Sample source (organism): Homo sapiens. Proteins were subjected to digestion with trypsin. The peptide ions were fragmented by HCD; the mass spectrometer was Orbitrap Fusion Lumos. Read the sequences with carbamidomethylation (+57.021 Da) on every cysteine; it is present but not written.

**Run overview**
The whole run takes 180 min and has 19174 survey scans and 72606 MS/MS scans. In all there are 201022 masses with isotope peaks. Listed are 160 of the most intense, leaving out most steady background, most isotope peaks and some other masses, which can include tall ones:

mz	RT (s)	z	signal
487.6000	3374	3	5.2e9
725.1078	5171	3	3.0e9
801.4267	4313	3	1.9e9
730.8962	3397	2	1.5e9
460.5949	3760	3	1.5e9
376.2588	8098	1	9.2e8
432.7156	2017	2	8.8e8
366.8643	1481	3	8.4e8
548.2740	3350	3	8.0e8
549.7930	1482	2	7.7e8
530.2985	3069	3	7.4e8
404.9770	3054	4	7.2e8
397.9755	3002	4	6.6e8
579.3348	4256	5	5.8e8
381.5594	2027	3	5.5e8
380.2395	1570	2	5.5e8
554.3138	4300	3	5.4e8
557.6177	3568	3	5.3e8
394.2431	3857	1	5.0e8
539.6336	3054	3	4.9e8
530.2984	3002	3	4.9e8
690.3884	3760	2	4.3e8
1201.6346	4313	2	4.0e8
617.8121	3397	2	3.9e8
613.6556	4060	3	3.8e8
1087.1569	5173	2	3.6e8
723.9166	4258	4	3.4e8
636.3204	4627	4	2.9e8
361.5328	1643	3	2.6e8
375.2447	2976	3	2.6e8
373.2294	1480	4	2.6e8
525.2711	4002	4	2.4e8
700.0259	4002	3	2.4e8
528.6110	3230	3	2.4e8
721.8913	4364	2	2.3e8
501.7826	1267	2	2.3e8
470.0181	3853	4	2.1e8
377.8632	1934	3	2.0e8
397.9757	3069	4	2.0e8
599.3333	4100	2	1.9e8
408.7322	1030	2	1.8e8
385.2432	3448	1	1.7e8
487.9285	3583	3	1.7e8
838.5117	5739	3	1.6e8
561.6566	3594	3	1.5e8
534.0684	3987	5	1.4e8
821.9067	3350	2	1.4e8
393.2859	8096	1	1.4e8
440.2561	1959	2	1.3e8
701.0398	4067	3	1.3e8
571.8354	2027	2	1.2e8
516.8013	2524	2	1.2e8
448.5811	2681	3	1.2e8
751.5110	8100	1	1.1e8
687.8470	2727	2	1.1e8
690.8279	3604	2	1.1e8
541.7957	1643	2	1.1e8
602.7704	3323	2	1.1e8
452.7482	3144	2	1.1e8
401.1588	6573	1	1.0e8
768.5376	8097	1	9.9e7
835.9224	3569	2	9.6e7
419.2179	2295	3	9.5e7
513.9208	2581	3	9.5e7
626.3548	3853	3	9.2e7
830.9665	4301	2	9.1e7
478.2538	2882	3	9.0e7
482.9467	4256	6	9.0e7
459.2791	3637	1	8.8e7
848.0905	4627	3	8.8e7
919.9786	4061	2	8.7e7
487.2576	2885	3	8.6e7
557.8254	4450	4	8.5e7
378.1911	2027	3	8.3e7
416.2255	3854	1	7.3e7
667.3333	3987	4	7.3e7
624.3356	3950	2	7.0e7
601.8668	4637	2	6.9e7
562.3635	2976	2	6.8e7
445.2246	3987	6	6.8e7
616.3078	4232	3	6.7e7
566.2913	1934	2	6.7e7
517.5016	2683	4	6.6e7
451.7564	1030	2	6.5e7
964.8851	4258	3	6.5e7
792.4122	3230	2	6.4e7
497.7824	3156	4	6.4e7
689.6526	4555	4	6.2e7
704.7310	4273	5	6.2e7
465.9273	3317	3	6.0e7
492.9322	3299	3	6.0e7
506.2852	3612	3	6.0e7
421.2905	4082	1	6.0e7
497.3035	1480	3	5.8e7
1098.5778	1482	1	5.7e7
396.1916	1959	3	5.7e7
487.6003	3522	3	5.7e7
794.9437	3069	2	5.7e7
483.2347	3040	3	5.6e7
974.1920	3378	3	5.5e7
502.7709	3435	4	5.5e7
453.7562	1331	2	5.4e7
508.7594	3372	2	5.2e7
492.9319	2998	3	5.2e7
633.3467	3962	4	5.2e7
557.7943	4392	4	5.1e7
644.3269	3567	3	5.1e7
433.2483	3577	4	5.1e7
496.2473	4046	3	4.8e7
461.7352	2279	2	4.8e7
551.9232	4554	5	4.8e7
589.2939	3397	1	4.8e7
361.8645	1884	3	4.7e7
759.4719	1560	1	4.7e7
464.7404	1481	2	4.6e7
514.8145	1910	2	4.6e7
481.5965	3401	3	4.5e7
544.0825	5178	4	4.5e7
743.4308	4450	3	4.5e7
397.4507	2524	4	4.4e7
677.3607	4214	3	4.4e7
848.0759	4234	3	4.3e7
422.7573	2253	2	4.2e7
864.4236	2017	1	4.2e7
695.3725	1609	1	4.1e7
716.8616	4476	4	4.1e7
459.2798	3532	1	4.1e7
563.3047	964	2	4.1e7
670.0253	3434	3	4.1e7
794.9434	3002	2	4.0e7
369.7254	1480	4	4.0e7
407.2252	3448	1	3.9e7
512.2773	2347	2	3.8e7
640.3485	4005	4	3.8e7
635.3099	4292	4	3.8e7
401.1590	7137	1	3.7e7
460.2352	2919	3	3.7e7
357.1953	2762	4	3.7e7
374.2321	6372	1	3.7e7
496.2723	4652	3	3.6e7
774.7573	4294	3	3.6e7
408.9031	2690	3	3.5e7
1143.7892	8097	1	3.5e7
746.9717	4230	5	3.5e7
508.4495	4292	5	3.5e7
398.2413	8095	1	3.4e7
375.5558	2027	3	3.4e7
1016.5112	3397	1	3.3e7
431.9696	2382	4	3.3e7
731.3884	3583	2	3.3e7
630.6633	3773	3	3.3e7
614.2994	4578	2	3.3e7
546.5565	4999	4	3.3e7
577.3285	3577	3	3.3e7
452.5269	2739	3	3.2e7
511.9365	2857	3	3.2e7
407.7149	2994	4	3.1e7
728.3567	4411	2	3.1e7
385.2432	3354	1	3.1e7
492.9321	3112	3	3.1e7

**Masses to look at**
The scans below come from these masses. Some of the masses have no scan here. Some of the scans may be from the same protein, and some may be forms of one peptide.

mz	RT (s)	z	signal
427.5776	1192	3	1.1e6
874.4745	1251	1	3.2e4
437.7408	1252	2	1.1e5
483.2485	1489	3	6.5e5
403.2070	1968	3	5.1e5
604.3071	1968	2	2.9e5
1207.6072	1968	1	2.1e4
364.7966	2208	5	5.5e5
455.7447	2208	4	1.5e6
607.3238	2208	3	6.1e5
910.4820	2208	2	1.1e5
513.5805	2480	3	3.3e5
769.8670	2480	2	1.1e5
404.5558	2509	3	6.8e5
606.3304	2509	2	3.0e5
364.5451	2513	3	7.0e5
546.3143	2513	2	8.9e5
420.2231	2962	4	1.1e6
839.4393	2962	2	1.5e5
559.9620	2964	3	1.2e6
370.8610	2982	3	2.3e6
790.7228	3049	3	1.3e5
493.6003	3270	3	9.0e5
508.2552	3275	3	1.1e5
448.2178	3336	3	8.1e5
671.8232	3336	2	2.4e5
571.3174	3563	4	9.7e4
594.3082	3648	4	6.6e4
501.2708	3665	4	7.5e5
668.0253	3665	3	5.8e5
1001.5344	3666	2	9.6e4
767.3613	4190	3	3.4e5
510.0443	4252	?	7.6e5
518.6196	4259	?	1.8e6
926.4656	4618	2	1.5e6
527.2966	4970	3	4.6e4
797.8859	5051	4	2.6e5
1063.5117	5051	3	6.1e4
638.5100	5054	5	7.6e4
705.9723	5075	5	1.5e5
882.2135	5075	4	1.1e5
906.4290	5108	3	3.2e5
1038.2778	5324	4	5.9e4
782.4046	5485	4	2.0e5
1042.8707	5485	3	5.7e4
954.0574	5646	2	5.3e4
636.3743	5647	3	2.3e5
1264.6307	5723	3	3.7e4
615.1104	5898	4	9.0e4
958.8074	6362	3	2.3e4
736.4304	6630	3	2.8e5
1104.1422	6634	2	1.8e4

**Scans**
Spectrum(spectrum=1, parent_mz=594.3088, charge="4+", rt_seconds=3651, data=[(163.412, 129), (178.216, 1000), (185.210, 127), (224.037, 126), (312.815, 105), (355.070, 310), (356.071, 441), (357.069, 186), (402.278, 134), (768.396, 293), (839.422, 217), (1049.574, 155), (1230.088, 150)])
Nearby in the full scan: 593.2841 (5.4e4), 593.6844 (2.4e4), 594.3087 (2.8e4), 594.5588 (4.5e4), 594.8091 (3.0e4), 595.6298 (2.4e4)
Annotated peaks:
b7: 768.40
b8: 839.42
Suggested sequence: QLQQAQAAGAEQEVEK[+114.0429]FTKR
Confidence in the match: unlikely, 30%
Alternatives: QLQQAQAAGAEQEVEKFTK[+114.0429]R, unlikely, 30%
Protein: Flap endonuclease 1 (FEN1, P39748), if the peptide is right

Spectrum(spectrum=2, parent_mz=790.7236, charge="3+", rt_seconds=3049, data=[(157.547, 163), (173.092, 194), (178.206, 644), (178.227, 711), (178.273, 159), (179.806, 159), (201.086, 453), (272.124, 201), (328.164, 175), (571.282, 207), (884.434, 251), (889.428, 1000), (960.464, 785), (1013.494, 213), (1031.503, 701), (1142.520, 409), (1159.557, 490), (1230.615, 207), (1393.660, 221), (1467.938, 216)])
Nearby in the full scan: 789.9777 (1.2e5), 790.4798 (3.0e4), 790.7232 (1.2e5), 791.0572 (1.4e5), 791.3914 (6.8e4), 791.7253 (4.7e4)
Annotated peaks:
a2: 173.09
b2: 201.09
b3: 272.12
internal QQA: 328.16
y11-H2O++: 571.28
b7: 884.43
y8: 889.43
y9: 960.46
y10-H2O: 1013.49
y10: 1031.50
y11-NH3: 1142.52
y11: 1159.56
y12: 1230.62
b12-NH3: 1393.66
Suggested sequence: AEAEK[+114.0429]QLQQAQAAGAEQEVEK
Confidence in the match: probable, 90%
Protein: Flap endonuclease 1 (FEN1, P39748)

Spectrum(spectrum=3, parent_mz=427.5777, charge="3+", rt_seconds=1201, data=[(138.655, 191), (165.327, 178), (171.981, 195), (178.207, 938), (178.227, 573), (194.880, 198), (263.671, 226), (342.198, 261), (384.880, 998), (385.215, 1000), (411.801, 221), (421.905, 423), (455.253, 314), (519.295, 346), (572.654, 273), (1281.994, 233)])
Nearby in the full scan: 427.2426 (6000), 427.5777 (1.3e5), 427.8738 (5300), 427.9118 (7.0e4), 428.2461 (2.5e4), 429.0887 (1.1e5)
Annotated peaks: no ion series assigned
Suggested sequence: no confident match

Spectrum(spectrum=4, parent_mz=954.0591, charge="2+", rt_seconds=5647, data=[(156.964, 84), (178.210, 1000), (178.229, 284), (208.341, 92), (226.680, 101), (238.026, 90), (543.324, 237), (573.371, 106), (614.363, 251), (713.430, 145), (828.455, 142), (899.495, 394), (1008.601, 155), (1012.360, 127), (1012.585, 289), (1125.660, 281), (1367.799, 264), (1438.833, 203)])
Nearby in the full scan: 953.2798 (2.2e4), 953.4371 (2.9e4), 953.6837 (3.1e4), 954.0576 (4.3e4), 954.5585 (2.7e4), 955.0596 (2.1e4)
Annotated peaks:
y5: 543.32
y6: 614.36
y7: 713.43
y8: 828.46
y9: 899.50
y10: 1012.59
y11: 1125.66
y12: 1367.80
y13: 1438.83
Suggested sequence: GIQGLAK[+114.0429]LIADVAPSAIR
Confidence in the match: confident, 99%
Protein: Flap endonuclease 1 (FEN1, P39748)

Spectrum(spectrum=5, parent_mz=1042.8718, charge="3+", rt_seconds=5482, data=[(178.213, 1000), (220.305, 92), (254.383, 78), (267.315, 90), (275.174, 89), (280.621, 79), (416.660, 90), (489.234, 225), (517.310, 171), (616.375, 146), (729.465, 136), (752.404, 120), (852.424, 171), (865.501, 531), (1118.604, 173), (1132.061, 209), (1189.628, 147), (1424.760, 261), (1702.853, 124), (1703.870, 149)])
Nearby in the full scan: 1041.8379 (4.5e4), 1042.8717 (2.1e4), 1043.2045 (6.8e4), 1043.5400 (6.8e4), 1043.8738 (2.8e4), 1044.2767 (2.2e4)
Annotated peaks:
y3: 275.17
internal PYLD: 489.23
y4: 517.31
y5: 616.38
y6: 729.47
b7: 752.40
b8: 865.50
y10: 1118.60
y11: 1189.63
b13: 1424.76
y16: 1702.85
y16 iso1: 1703.87
Suggested sequence: HLLSLMGIPYLDAPSEAEASCAALVK[+114.0429]AGK
Confidence in the match: probable, 90%
Protein: Flap endonuclease 1 (FEN1, P39748)

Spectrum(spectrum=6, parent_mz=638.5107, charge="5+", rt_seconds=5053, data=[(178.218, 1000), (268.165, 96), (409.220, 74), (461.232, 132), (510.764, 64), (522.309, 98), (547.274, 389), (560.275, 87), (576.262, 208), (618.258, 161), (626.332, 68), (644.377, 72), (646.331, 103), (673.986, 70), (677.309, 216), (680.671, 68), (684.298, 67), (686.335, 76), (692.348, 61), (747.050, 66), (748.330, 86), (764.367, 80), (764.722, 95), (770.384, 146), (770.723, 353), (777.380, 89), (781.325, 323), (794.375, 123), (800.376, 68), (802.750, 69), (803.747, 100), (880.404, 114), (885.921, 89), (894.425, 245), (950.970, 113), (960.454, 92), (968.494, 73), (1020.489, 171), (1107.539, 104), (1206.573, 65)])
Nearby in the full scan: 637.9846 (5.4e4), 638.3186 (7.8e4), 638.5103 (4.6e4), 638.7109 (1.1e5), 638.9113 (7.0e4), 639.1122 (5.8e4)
Annotated peaks:
internal ASLH: 409.22
y4: 461.23
y5: 576.26
b4: 618.26
y6: 677.31
b11-H2O++: 692.35
y21+++: 770.38
y21+++ iso1: 770.72
b5: 781.33
b20+++: 800.38
b6: 880.40
y16-NH3++: 885.92
y16++: 894.43
y17++: 950.97
y9: 1020.49
Suggested sequence: K[+114.0429]MDEYVASLHLPSFDAHLTELTDDQAK
Confidence in the match: probable, 90%
Protein: S-adenosylhomocysteine hydrolase-like protein 1 (AHCYL1, O43865)

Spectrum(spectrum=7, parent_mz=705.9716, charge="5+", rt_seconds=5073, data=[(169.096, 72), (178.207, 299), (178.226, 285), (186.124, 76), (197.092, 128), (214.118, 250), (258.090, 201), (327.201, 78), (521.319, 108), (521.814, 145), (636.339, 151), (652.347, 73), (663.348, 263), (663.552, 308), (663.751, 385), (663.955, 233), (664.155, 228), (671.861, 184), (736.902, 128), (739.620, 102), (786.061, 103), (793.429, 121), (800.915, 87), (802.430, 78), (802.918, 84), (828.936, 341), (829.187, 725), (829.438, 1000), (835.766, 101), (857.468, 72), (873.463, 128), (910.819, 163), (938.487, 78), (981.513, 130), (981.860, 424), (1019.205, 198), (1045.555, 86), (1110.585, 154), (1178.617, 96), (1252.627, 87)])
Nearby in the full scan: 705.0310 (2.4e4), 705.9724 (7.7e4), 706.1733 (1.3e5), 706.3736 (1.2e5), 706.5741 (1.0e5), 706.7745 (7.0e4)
Annotated peaks:
a2: 186.12
b2-NH3: 197.09
b2: 214.12
internal IGGV: 327.20
y9++: 521.32
y11++: 636.34
y12-NH3++: 663.35
y12++: 671.86
y19+++: 786.06
y15++: 938.49
y25+++: 981.51
y26+++: 1019.21
y17++: 1045.56
y19++: 1178.62
Suggested sequence: VNPCIGGVILFHETLYQK[+114.0429]ADDGRPFPQVIK
Confidence in the match: probable, 85%
Protein: Fructose-bisphosphate aldolase A (ALDOA, P04075)

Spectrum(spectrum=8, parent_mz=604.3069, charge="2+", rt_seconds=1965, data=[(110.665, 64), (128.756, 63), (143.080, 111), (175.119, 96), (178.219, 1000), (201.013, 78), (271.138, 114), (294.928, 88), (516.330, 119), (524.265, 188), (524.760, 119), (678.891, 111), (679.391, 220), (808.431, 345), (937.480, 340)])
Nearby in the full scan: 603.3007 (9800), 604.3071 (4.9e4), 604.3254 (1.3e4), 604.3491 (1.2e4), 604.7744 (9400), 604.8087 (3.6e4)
Annotated peaks:
b2: 143.08
y1: 175.12
b3: 271.14
y3: 516.33
y7-H2O++: 524.27
y7-NH3++: 524.76
y4: 679.39
y5: 808.43
y6: 937.48
Suggested sequence: AAQEEYVK[+114.0429]R
Confidence in the match: confident, 99%
Protein: Fructose-bisphosphate aldolase A (ALDOA, P04075)

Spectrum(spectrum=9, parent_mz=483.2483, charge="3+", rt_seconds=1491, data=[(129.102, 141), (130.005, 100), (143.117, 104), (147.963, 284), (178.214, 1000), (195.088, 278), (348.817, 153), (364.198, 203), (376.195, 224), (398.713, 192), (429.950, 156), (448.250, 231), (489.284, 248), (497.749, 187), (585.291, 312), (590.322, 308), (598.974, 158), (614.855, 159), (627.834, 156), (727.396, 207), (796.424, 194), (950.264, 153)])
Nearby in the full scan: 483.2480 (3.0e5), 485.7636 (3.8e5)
Annotated peaks:
b2: 195.09
y7++: 364.20
y4: 376.20
y5: 489.28
y9-NH3++: 497.75
b10-NH3++: 585.29
y6: 590.32
y7: 727.40
Suggested sequence: GHK[+114.0429]FHHTIGGSR
Confidence in the match: probable, 90%
Protein: Large ribosomal subunit protein eL15 (RPL15, P61313)

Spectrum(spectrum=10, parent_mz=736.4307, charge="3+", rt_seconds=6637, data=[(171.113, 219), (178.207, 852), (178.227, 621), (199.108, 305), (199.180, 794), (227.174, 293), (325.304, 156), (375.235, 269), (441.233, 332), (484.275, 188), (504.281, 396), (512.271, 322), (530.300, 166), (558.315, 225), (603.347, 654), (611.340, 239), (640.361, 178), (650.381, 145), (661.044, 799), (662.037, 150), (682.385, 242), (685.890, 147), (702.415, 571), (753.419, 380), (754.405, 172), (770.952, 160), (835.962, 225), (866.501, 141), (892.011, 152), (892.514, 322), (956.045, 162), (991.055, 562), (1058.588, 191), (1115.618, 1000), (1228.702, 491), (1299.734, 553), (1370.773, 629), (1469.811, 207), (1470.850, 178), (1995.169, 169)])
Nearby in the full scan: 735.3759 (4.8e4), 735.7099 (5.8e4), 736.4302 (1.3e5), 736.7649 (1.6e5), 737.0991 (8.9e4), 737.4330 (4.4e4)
Annotated peaks:
internal AV: 171.11
internal PT: 199.11
a2: 199.18
b2: 227.17
y3: 375.24
internal PTLE: 441.23
y4: 504.28
internal PTLEA: 512.27
y9++: 558.32
y5: 603.35
internal PTLEAV: 611.34
y11++: 650.38
y18+++: 661.04
y12++: 685.89
y6: 702.42
y14++: 770.95
y16++: 892.01
y16++ iso1: 892.51
y18++: 991.06
y8: 1058.59
y9: 1115.62
y10: 1228.70
y11: 1299.73
y12: 1370.77
Suggested sequence: ILPTLEAVAALGNK[+114.0429]VVESLR
Confidence in the match: confident, 99%
Protein: Interleukin enhancer-binding factor 2 (ILF2, Q12905)

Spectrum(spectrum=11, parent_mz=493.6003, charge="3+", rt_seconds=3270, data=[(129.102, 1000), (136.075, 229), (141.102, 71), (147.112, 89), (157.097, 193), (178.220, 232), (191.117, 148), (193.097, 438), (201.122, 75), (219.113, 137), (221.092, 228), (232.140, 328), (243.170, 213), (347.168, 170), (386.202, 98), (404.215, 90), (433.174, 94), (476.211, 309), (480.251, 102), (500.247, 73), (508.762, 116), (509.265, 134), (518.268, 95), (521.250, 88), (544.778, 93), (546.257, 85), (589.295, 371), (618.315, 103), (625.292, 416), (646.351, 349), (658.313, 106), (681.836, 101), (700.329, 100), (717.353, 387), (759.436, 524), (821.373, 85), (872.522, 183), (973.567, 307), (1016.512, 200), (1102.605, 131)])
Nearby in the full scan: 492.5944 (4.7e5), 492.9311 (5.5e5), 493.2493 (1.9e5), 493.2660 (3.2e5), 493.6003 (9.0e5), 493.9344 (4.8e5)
Annotated peaks:
a2: 129.10
Imm-Y: 136.08
y1: 147.11
b2: 157.10
y3-H2O: 386.20
y3: 404.22
internal K[+114.0429]EQ: 500.25
y4: 646.35
y5: 759.44
y6: 872.52
y7: 973.57
y8: 1102.61
Suggested sequence: GVGYETILK[+114.0429]EQK
Confidence in the match: confident, 99%
Protein: G-protein coupled receptor family C group 5 member C (GPRC5C, Q9NQ84)

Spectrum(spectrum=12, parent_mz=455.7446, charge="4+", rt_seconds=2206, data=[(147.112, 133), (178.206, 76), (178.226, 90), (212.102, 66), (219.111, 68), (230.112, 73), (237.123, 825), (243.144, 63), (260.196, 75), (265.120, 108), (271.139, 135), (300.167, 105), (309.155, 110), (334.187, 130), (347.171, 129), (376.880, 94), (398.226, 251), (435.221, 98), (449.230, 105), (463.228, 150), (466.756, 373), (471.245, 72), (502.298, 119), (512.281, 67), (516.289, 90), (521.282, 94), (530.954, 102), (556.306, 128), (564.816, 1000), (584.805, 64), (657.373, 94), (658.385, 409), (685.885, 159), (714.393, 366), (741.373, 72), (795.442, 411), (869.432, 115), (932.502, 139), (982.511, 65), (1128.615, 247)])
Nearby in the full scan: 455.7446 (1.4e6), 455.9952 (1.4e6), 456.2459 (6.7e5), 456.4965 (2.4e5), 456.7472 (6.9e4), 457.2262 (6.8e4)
Annotated peaks:
y1: 147.11
b3-H2O: 212.10
b3: 230.11
y2: 260.20
internal GVN: 271.14
internal GK[+114.0429]: 300.17
internal PVH: 334.19
y10+++: 376.88
y7++: 398.23
internal YGK[+114.0429]: 463.23
y8++: 466.76
internal PVHH: 471.25
y4: 502.30
y9++: 516.29
y13+++: 530.95
y10-NH3++: 556.31
y10++: 564.82
y6: 658.39
y11++: 685.89
y12++: 714.39
y7: 795.44
y8: 932.50
y10: 1128.62
Suggested sequence: GATYGK[+114.0429]PVHHGVNQLK
Confidence in the match: confident, 99%
Protein: Large ribosomal subunit protein eL15 (RPL15, P61313)

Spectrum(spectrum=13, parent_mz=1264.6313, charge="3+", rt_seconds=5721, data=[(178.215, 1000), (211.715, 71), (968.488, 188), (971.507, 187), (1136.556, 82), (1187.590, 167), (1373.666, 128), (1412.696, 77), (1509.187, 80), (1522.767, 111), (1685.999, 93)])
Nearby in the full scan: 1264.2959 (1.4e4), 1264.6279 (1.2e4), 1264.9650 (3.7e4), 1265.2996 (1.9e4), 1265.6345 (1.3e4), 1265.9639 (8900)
Annotated peaks:
b8: 968.49
y8: 971.51
y10: 1187.59
y11: 1373.67
Suggested sequence: EAHQLFLEPEVLDPESVELK[+114.0429]WSEPNEEELIK with an M+1 precursor
Confidence in the match: possible, 60%
Protein: Flap endonuclease 1 (FEN1, P39748), if the peptide is right

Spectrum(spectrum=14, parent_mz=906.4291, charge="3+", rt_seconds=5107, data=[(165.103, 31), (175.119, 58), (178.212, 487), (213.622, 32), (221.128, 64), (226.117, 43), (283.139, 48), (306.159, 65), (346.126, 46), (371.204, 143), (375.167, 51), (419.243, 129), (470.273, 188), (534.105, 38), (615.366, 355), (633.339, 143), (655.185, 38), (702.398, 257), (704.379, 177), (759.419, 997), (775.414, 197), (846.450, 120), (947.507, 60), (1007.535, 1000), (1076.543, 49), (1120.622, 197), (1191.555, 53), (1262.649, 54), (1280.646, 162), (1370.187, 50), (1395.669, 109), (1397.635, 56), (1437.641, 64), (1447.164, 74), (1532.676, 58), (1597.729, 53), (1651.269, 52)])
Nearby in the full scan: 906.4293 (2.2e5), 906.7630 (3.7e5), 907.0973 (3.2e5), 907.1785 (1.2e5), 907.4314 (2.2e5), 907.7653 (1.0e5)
Annotated peaks:
y1: 175.12
y2: 306.16
internal TED: 346.13
b3: 371.20
y3: 419.24
b4: 470.27
y5: 615.37
b5: 633.34
y6: 702.40
b6: 704.38
y7: 759.42
b7: 775.41
b8: 846.45
b9: 947.51
y9: 1007.54
b10: 1076.54
y10: 1120.62
b11: 1191.56
y11-H2O: 1262.65
y11: 1280.65
y12: 1395.67
b13: 1437.64
Suggested sequence: AGK[+114.0429]VYAAATEDMDCLTFGSPVLMR
Confidence in the match: confident, 99%
Protein: Flap endonuclease 1 (FEN1, P39748)

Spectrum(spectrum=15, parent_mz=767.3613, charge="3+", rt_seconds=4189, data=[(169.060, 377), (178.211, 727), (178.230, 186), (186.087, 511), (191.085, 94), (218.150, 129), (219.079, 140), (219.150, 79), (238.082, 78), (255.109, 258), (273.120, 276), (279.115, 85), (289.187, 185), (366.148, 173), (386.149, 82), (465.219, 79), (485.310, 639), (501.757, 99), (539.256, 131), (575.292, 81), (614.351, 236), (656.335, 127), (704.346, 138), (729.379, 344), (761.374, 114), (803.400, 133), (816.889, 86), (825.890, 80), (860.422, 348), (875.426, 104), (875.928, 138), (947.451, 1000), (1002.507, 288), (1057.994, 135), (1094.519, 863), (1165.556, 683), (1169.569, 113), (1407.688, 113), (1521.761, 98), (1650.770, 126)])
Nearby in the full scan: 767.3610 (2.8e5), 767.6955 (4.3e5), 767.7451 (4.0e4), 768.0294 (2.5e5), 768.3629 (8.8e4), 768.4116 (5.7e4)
Annotated peaks:
b2-NH3: 169.06
b2: 186.09
internal SM-CO: 191.09
y2: 218.15
internal SM: 219.08
b3-H2O: 255.11
b3: 273.12
internal MF: 279.12
y3: 289.19
internal SMF: 366.15
b4-H2O: 386.15
y9-H2O++: 465.22
y5: 485.31
y10-NH3++: 539.26
internal NK[+114.0429]AF: 575.29
y6: 614.35
y12++: 704.35
y7: 729.38
y13++: 761.37
y14-H2O++: 816.89
y14++: 825.89
y8: 860.42
y15++: 875.43
y15++ iso1: 875.93
y9: 947.45
y18++: 1057.99
y10: 1094.52
y11: 1165.56
y12: 1407.69
y14: 1650.77
Suggested sequence: GQSMFVENK[+114.0429]AFSMDEPVAAK
Confidence in the match: confident, 99%
Protein: G-protein coupled receptor family C group 5 member C (GPRC5C, Q9NQ84)

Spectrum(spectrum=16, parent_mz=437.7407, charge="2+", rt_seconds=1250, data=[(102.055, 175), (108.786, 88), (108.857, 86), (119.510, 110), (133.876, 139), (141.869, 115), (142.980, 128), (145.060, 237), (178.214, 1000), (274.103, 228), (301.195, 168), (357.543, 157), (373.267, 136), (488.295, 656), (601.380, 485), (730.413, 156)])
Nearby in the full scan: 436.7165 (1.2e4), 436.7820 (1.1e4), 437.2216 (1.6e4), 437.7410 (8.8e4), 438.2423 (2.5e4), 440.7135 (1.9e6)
Annotated peaks:
Imm-E: 102.06
b2: 145.06
b3: 274.10
y4++: 301.20
y3: 488.30
y4: 601.38
y5: 730.41
Suggested sequence: SGELAK[+114.0429]R
Confidence in the match: probable, 95%
Protein: Flap endonuclease 1 (FEN1, P39748) (or a close relative)

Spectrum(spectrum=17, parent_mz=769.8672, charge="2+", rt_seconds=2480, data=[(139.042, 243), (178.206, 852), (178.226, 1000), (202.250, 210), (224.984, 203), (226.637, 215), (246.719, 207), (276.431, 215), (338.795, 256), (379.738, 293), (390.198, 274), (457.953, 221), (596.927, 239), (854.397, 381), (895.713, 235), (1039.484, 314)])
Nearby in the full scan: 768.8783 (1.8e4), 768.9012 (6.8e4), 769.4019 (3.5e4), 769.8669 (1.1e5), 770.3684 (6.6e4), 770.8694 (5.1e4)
Annotated peaks:
y3: 390.20
y7: 854.40
y9: 1039.48
Suggested sequence: EQK[+114.0429]GQSMFVENK
Confidence in the match: probable, 90%
Protein: G-protein coupled receptor family C group 5 member C (GPRC5C, Q9NQ84)

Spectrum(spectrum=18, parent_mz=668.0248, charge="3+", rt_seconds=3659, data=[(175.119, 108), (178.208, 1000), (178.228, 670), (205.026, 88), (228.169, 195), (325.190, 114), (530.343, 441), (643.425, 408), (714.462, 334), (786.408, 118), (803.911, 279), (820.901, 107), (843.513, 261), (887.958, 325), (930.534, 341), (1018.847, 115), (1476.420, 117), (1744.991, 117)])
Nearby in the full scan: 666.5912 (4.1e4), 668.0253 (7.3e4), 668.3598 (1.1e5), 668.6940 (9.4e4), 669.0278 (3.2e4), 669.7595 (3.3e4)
Annotated peaks:
y1: 175.12
b2: 228.17
y3: 530.34
y4: 643.43
y5: 714.46
y13++: 803.91
y6: 843.51
y15++: 887.96
y7: 930.53
Suggested sequence: VKPAPDETSFSEALLK[+114.0429]R
Confidence in the match: confident, 99%
Protein: Interleukin enhancer-binding factor 2 (ILF2, Q12905)

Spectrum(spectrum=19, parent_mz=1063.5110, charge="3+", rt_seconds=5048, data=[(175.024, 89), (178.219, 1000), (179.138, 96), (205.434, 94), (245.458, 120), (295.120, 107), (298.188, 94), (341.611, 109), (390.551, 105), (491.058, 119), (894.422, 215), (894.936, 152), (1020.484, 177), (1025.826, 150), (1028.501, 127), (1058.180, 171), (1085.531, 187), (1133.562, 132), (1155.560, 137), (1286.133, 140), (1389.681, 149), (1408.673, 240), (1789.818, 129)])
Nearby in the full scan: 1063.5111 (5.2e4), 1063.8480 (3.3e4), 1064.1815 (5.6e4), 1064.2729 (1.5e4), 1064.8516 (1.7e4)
Annotated peaks:
y16++: 894.42
y9: 1020.48
y10: 1133.56
y23++: 1286.13
Suggested sequence: K[+114.0429]MDEYVASLHLPSFDAHLTELTDDQAK
Confidence in the match: possible, 60%
Protein: S-adenosylhomocysteine hydrolase-like protein 1 (AHCYL1, O43865), if the peptide is right

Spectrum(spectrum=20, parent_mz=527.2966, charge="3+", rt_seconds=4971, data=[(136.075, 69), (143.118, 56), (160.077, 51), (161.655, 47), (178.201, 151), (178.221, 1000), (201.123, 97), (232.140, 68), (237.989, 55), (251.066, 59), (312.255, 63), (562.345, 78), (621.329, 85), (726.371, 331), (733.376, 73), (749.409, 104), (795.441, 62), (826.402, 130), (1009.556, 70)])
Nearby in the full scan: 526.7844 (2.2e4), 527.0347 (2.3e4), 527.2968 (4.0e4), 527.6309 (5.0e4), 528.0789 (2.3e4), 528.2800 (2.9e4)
Annotated peaks: no ion series assigned
Suggested sequence: no peptide assigned

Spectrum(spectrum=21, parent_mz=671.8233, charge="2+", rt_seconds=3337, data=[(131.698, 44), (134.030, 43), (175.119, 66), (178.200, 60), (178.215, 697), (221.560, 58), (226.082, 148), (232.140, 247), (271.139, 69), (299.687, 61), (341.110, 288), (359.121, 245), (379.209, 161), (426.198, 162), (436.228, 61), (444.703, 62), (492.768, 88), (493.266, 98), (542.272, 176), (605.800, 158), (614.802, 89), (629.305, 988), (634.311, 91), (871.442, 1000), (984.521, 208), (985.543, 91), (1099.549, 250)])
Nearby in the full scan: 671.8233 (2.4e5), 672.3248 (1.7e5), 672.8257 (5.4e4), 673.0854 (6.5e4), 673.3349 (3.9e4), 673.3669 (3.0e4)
Annotated peaks:
y1: 175.12
b2-H2O: 226.08
y2: 232.14
b3-H2O: 341.11
b3: 359.12
y3: 379.21
y6++: 436.23
y7++: 492.77
y7++ iso1: 493.27
y4: 542.27
y5: 629.31
y6: 871.44
y7: 984.52
y8: 1099.55
Suggested sequence: ENDIK[+114.0429]SYFGR
Confidence in the match: confident, 99%
Protein: Flap endonuclease 1 (FEN1, P39748)

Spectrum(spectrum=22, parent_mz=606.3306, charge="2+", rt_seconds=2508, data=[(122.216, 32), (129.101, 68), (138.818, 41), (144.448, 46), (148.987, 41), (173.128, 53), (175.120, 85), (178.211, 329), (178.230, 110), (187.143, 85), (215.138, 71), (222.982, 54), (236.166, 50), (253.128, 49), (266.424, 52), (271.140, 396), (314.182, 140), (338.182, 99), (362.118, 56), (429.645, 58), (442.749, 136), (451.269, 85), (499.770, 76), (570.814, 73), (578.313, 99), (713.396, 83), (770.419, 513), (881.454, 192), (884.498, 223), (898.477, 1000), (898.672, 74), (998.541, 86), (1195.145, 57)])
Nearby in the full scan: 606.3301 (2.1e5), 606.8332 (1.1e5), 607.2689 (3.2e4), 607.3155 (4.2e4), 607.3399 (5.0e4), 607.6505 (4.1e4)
Annotated peaks:
y1: 175.12
b2: 314.18
y2: 338.18
y3: 451.27
y8++: 570.81
y5: 713.40
y6: 770.42
y7-NH3: 881.45
y7: 898.48
Suggested sequence: AK[+114.0429]QGYVIYR
Confidence in the match: confident, 99%
Protein: Large ribosomal subunit protein eL15 (RPL15, P61313)

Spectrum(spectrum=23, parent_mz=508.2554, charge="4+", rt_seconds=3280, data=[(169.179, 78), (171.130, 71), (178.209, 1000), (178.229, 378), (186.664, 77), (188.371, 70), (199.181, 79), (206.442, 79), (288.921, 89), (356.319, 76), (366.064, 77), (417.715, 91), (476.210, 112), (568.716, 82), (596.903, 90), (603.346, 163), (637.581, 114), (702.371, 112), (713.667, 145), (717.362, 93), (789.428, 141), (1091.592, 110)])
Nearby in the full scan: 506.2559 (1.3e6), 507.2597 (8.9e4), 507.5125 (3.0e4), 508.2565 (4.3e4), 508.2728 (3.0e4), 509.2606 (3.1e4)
Annotated peaks: no ion series assigned
Suggested sequence: unassigned

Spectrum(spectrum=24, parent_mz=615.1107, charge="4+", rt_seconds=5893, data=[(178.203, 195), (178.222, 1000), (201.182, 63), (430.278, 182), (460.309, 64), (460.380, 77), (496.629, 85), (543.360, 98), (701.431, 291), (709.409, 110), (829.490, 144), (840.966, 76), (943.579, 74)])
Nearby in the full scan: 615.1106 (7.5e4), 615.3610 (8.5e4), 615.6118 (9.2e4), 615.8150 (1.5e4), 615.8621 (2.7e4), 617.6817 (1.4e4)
Annotated peaks:
y4: 430.28
y5: 543.36
y7: 701.43
y8: 829.49
Suggested sequence: K[+114.0429]LDPELHLDIKVLQSALAAIR
Confidence in the match: unlikely, 35%
Alternatives: KLDPELHLDIK[+114.0429]VLQSALAAIR, unlikely, 25%
Protein: Interleukin enhancer-binding factor 2 (ILF2, Q12905), if the peptide is right

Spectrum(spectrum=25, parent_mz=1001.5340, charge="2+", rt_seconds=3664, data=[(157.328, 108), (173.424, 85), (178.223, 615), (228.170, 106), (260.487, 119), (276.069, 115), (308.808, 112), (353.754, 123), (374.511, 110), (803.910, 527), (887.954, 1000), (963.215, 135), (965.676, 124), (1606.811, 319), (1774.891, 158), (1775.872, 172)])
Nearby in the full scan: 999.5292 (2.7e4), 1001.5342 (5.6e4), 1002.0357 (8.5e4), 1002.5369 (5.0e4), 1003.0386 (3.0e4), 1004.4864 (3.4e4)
The same neutral mass as scan 18, in a different charge state and at about the same time. Recurring here: scan 18's b2, y13++ and y15++.
Annotated peaks:
b2: 228.17
y13++: 803.91
y15++: 887.95
y13: 1606.81
y15: 1774.89
Suggested sequence: VKPAPDETSFSEALLK[+114.0429]R
Confidence in the match: possible, 60%
Protein: Interleukin enhancer-binding factor 2 (ILF2, Q12905), if the peptide is right

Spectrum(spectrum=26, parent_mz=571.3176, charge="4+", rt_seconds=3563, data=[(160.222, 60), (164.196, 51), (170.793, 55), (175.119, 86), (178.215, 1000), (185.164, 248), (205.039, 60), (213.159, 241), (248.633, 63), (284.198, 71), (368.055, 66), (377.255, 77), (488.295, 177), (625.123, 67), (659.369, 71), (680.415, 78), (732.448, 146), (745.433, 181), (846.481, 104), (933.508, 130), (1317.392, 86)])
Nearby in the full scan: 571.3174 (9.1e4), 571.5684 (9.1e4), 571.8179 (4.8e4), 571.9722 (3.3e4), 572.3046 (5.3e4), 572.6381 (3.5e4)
Annotated peaks:
y1: 175.12
a2: 185.16
b2: 213.16
b3: 284.20
y3: 488.30
b6: 680.42
y6: 745.43
y7: 846.48
y8: 933.51
Suggested sequence: IVAPGK[+114.0429]GILAADESTGSIAK[+114.0429]R
Confidence in the match: unlikely, 35%
Protein: Fructose-bisphosphate aldolase A (ALDOA, P04075), if the peptide is right

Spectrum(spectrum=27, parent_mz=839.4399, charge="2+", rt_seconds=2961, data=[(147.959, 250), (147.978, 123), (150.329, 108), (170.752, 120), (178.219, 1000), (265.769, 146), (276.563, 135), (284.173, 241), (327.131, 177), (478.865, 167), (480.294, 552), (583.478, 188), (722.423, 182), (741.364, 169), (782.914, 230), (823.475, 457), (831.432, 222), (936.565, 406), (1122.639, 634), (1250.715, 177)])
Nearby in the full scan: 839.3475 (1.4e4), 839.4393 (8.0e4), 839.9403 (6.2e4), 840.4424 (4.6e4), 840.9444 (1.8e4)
Annotated peaks:
y2: 284.17
b3: 327.13
y4: 480.29
y5: 722.42
y6: 823.48
y7: 936.57
y8: 1122.64
y9: 1250.72
Suggested sequence: NPDTQWITK[+114.0429]PVHK
Confidence in the match: confident, 99%
Protein: Large ribosomal subunit protein eL15 (RPL15, P61313)

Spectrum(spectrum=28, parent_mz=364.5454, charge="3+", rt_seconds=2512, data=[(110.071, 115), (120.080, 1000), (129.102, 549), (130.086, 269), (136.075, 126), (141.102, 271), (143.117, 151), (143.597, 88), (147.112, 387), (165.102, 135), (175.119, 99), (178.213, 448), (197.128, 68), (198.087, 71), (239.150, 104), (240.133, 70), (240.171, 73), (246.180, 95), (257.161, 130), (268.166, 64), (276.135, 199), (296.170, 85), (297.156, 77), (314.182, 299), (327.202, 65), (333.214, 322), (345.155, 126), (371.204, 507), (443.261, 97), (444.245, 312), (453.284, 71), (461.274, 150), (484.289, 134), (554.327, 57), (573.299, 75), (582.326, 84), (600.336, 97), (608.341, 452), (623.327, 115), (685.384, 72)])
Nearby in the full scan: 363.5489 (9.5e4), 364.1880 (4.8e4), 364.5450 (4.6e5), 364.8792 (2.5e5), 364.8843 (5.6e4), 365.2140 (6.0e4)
Annotated peaks:
Imm-F: 120.08
y1-H2O: 129.10
y1-NH3: 130.09
y1: 147.11
y2: 246.18
internal FQ: 276.14
b2-H2O: 296.17
b2-NH3: 297.16
b2: 314.18
y3: 333.21
b3: 371.20
y4-H2O: 443.26
y4-NH3: 444.25
y4: 461.27
b4: 484.29
y5: 608.34
Suggested sequence: K[+114.0429]AGIFQSVK
Confidence in the match: confident, 99%
Protein: Cytochrome c oxidase subunit 6C (COX6C, P09669)

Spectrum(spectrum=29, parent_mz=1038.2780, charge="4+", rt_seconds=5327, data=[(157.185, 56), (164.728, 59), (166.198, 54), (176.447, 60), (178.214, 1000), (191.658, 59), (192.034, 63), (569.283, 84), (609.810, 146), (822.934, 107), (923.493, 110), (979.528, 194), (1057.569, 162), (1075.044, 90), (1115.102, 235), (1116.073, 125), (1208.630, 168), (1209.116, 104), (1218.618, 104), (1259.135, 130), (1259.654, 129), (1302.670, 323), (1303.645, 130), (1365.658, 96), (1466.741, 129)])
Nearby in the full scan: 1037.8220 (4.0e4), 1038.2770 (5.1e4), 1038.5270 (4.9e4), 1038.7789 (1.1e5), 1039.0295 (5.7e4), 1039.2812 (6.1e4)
Annotated peaks:
y13++: 822.93
y16++: 979.53
y18++: 1057.57
y19++: 1115.10
b12: 1218.62
y25++: 1466.74
Suggested sequence: ILGQEGDASYLASEISTWDGVIVTPSEKAYEKPPEK[+114.0429]K
Confidence in the match: unlikely, 20%
Alternatives: ILGQEGDASYLASEISTWDGVIVTPSEKAYEK[+114.0429]PPEKK, unlikely, 15%; ILGQEGDASYLASEISTWDGVIVTPSEKAYEKPPEKK[+114.0429], unlikely, 15%; ILGQEGDASYLASEISTWDGVIVTPSEK[+114.0429]AYEKPPEKK, unlikely, 10%
Protein: Interleukin enhancer-binding factor 2 (ILF2, Q12905), if the peptide is right

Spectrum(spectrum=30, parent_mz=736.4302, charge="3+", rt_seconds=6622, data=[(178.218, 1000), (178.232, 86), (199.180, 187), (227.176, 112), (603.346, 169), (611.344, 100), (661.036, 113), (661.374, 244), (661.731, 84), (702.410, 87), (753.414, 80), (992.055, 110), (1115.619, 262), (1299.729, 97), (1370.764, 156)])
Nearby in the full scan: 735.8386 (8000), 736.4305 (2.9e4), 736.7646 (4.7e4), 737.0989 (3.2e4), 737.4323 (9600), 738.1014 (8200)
The same precursor as scan 10 and at about the same time. The peaks in common include that scan's b2, y5, y6, y9, y11, y12 and y18+++.
Annotated peaks:
a2: 199.18
b2: 227.18
y5: 603.35
y18+++: 661.04
y18+++ iso1: 661.37
y6: 702.41
y9: 1115.62
y11: 1299.73
y12: 1370.76
Suggested sequence: ILPTLEAVAALGNK[+114.0429]VVESLR
Confidence in the match: probable, 90%
Protein: Interleukin enhancer-binding factor 2 (ILF2, Q12905)

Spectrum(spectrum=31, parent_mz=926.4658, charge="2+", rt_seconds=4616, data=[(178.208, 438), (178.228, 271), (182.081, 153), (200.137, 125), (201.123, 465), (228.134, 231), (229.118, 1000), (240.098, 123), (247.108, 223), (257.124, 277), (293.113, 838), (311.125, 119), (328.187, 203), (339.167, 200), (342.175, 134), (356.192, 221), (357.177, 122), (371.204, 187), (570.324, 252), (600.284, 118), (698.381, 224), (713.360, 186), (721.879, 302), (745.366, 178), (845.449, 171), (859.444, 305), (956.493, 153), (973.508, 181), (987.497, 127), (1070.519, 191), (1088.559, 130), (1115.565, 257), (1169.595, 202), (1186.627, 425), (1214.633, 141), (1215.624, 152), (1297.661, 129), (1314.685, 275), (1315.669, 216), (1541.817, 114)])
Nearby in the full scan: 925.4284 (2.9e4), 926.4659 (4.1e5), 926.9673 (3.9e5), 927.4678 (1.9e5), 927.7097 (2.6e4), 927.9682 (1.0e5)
Annotated peaks: no ion series assigned
Suggested sequence: no reliable match

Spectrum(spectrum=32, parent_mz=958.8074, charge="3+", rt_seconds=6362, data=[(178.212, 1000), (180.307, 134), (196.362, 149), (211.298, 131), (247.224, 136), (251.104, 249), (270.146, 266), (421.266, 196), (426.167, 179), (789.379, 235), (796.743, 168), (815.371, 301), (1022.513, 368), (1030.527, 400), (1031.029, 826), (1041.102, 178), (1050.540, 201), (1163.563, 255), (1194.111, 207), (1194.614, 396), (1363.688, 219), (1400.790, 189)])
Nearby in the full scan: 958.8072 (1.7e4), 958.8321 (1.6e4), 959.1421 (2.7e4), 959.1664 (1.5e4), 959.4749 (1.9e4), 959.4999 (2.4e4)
Annotated peaks:
a2: 251.10
b3: 426.17
y6: 789.38
b5: 815.37
y17++: 1030.53
y17++ iso1: 1031.03
y9: 1163.56
y11: 1363.69
Suggested sequence: DYFFK[+114.0429]PPINQFSLNFLDQELER
Confidence in the match: possible, 60%
Protein: Adenylate cyclase type 9 (ADCY9, O60503), if the peptide is right

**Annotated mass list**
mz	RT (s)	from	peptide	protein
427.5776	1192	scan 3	not assigned	-
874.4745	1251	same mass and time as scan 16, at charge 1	SGELAK[+114.0429]R	FEN1 (or a close relative)
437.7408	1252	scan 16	SGELAK[+114.0429]R	FEN1 (or a close relative)
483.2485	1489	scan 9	GHK[+114.0429]FHHTIGGSR	RPL15
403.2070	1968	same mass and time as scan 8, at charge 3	AAQEEYVK[+114.0429]R	ALDOA
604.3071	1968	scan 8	AAQEEYVK[+114.0429]R	ALDOA
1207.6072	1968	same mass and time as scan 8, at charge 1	AAQEEYVK[+114.0429]R	ALDOA
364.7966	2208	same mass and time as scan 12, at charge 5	GATYGK[+114.0429]PVHHGVNQLK	RPL15
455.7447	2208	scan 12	GATYGK[+114.0429]PVHHGVNQLK	RPL15
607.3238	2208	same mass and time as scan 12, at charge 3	GATYGK[+114.0429]PVHHGVNQLK	RPL15
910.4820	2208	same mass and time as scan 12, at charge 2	GATYGK[+114.0429]PVHHGVNQLK	RPL15
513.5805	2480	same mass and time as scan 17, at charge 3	EQK[+114.0429]GQSMFVENK	GPRC5C
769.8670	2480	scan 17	EQK[+114.0429]GQSMFVENK	GPRC5C
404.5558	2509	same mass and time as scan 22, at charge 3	AK[+114.0429]QGYVIYR	RPL15
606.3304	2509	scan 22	AK[+114.0429]QGYVIYR	RPL15
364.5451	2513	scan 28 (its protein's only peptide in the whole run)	K[+114.0429]AGIFQSVK	COX6C (rests on one peptide)
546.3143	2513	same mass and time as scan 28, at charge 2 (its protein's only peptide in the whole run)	K[+114.0429]AGIFQSVK	COX6C (rests on one peptide)
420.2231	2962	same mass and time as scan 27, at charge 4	NPDTQWITK[+114.0429]PVHK	RPL15
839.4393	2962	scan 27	NPDTQWITK[+114.0429]PVHK	RPL15
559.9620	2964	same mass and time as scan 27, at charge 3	NPDTQWITK[+114.0429]PVHK	RPL15
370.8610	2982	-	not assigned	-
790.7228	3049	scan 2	AEAEK[+114.0429]QLQQAQAAGAEQEVEK	FEN1
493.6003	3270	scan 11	GVGYETILK[+114.0429]EQK	GPRC5C
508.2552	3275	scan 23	not assigned	-
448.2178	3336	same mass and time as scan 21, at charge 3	ENDIK[+114.0429]SYFGR	FEN1
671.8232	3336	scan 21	ENDIK[+114.0429]SYFGR	FEN1
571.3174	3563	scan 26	IVAPGK[+114.0429]GILAADESTGSIAK[+114.0429]R (only a guess)	ALDOA, if the peptide is right
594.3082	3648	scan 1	QLQQAQAAGAEQEVEK[+114.0429]FTKR (only a guess)	FEN1, if the peptide is right
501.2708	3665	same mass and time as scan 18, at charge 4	VKPAPDETSFSEALLK[+114.0429]R	ILF2
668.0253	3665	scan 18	VKPAPDETSFSEALLK[+114.0429]R	ILF2
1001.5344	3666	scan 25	VKPAPDETSFSEALLK[+114.0429]R (uncertain)	ILF2, if the peptide is right
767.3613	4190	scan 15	GQSMFVENK[+114.0429]AFSMDEPVAAK	GPRC5C
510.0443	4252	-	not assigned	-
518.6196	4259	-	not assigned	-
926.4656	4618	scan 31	not assigned	-
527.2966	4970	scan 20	not assigned	-
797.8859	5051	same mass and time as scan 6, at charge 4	K[+114.0429]MDEYVASLHLPSFDAHLTELTDDQAK	AHCYL1
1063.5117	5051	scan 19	K[+114.0429]MDEYVASLHLPSFDAHLTELTDDQAK (uncertain)	AHCYL1, if the peptide is right
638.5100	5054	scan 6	K[+114.0429]MDEYVASLHLPSFDAHLTELTDDQAK	AHCYL1
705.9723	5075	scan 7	VNPCIGGVILFHETLYQK[+114.0429]ADDGRPFPQVIK	ALDOA
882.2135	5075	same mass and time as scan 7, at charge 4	VNPCIGGVILFHETLYQK[+114.0429]ADDGRPFPQVIK	ALDOA
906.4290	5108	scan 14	AGK[+114.0429]VYAAATEDMDCLTFGSPVLMR	FEN1
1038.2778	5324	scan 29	ILGQEGDASYLASEISTWDGVIVTPSEKAYEKPPEK[+114.0429]K (only a guess)	ILF2, if the peptide is right
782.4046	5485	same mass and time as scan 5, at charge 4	HLLSLMGIPYLDAPSEAEASCAALVK[+114.0429]AGK	FEN1
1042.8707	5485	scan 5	HLLSLMGIPYLDAPSEAEASCAALVK[+114.0429]AGK	FEN1
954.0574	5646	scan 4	GIQGLAK[+114.0429]LIADVAPSAIR	FEN1
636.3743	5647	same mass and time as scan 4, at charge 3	GIQGLAK[+114.0429]LIADVAPSAIR	FEN1
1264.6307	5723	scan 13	EAHQLFLEPEVLDPESVELK[+114.0429]WSEPNEEELIK with an M+1 precursor (uncertain)	FEN1, if the peptide is right
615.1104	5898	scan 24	K[+114.0429]LDPELHLDIKVLQSALAAIR (only a guess)	ILF2, if the peptide is right
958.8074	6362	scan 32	DYFFK[+114.0429]PPINQFSLNFLDQELER (uncertain)	ADCY9, if the peptide is right
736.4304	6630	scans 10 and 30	ILPTLEAVAALGNK[+114.0429]VVESLR	ILF2
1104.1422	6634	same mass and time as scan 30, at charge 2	ILPTLEAVAALGNK[+114.0429]VVESLR	ILF2

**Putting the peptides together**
- Scans 2, 4, 5, 14, 16 and 21: 6 peptides of Flap endonuclease 1 (FEN1, P39748). These scans cover residues 2-29, 94-100, 105-125 and 143-192 of its 380 residues. 1 of the peptides could also come from a close relative. Scans 1 and 13 may belong here too.
- Scans 7 and 8: 2 peptides of Fructose-bisphosphate aldolase A (ALDOA, P04075). These scans cover residues 70-99 and 323-331 of its 364 residues. Scan 26 may belong here too.
- Scans 9, 12, 22 and 27: 4 peptides of Large ribosomal subunit protein eL15 (RPL15, P61313). These scans cover residues 55-63, 78-93, 145-157 and 177-188 of its 204 residues.
- Scans 10, 18 and 30: 2 peptides of Interleukin enhancer-binding factor 2 (ILF2, Q12905). These scans cover residues 44-60 and 128-147 of its 390 residues. Scans 24, 25 and 29 may belong here too.
- Scans 11, 15 and 17: 3 peptides of G-protein coupled receptor family C group 5 member C (GPRC5C, Q9NQ84). These scans cover residues 321-352 of its 441 residues.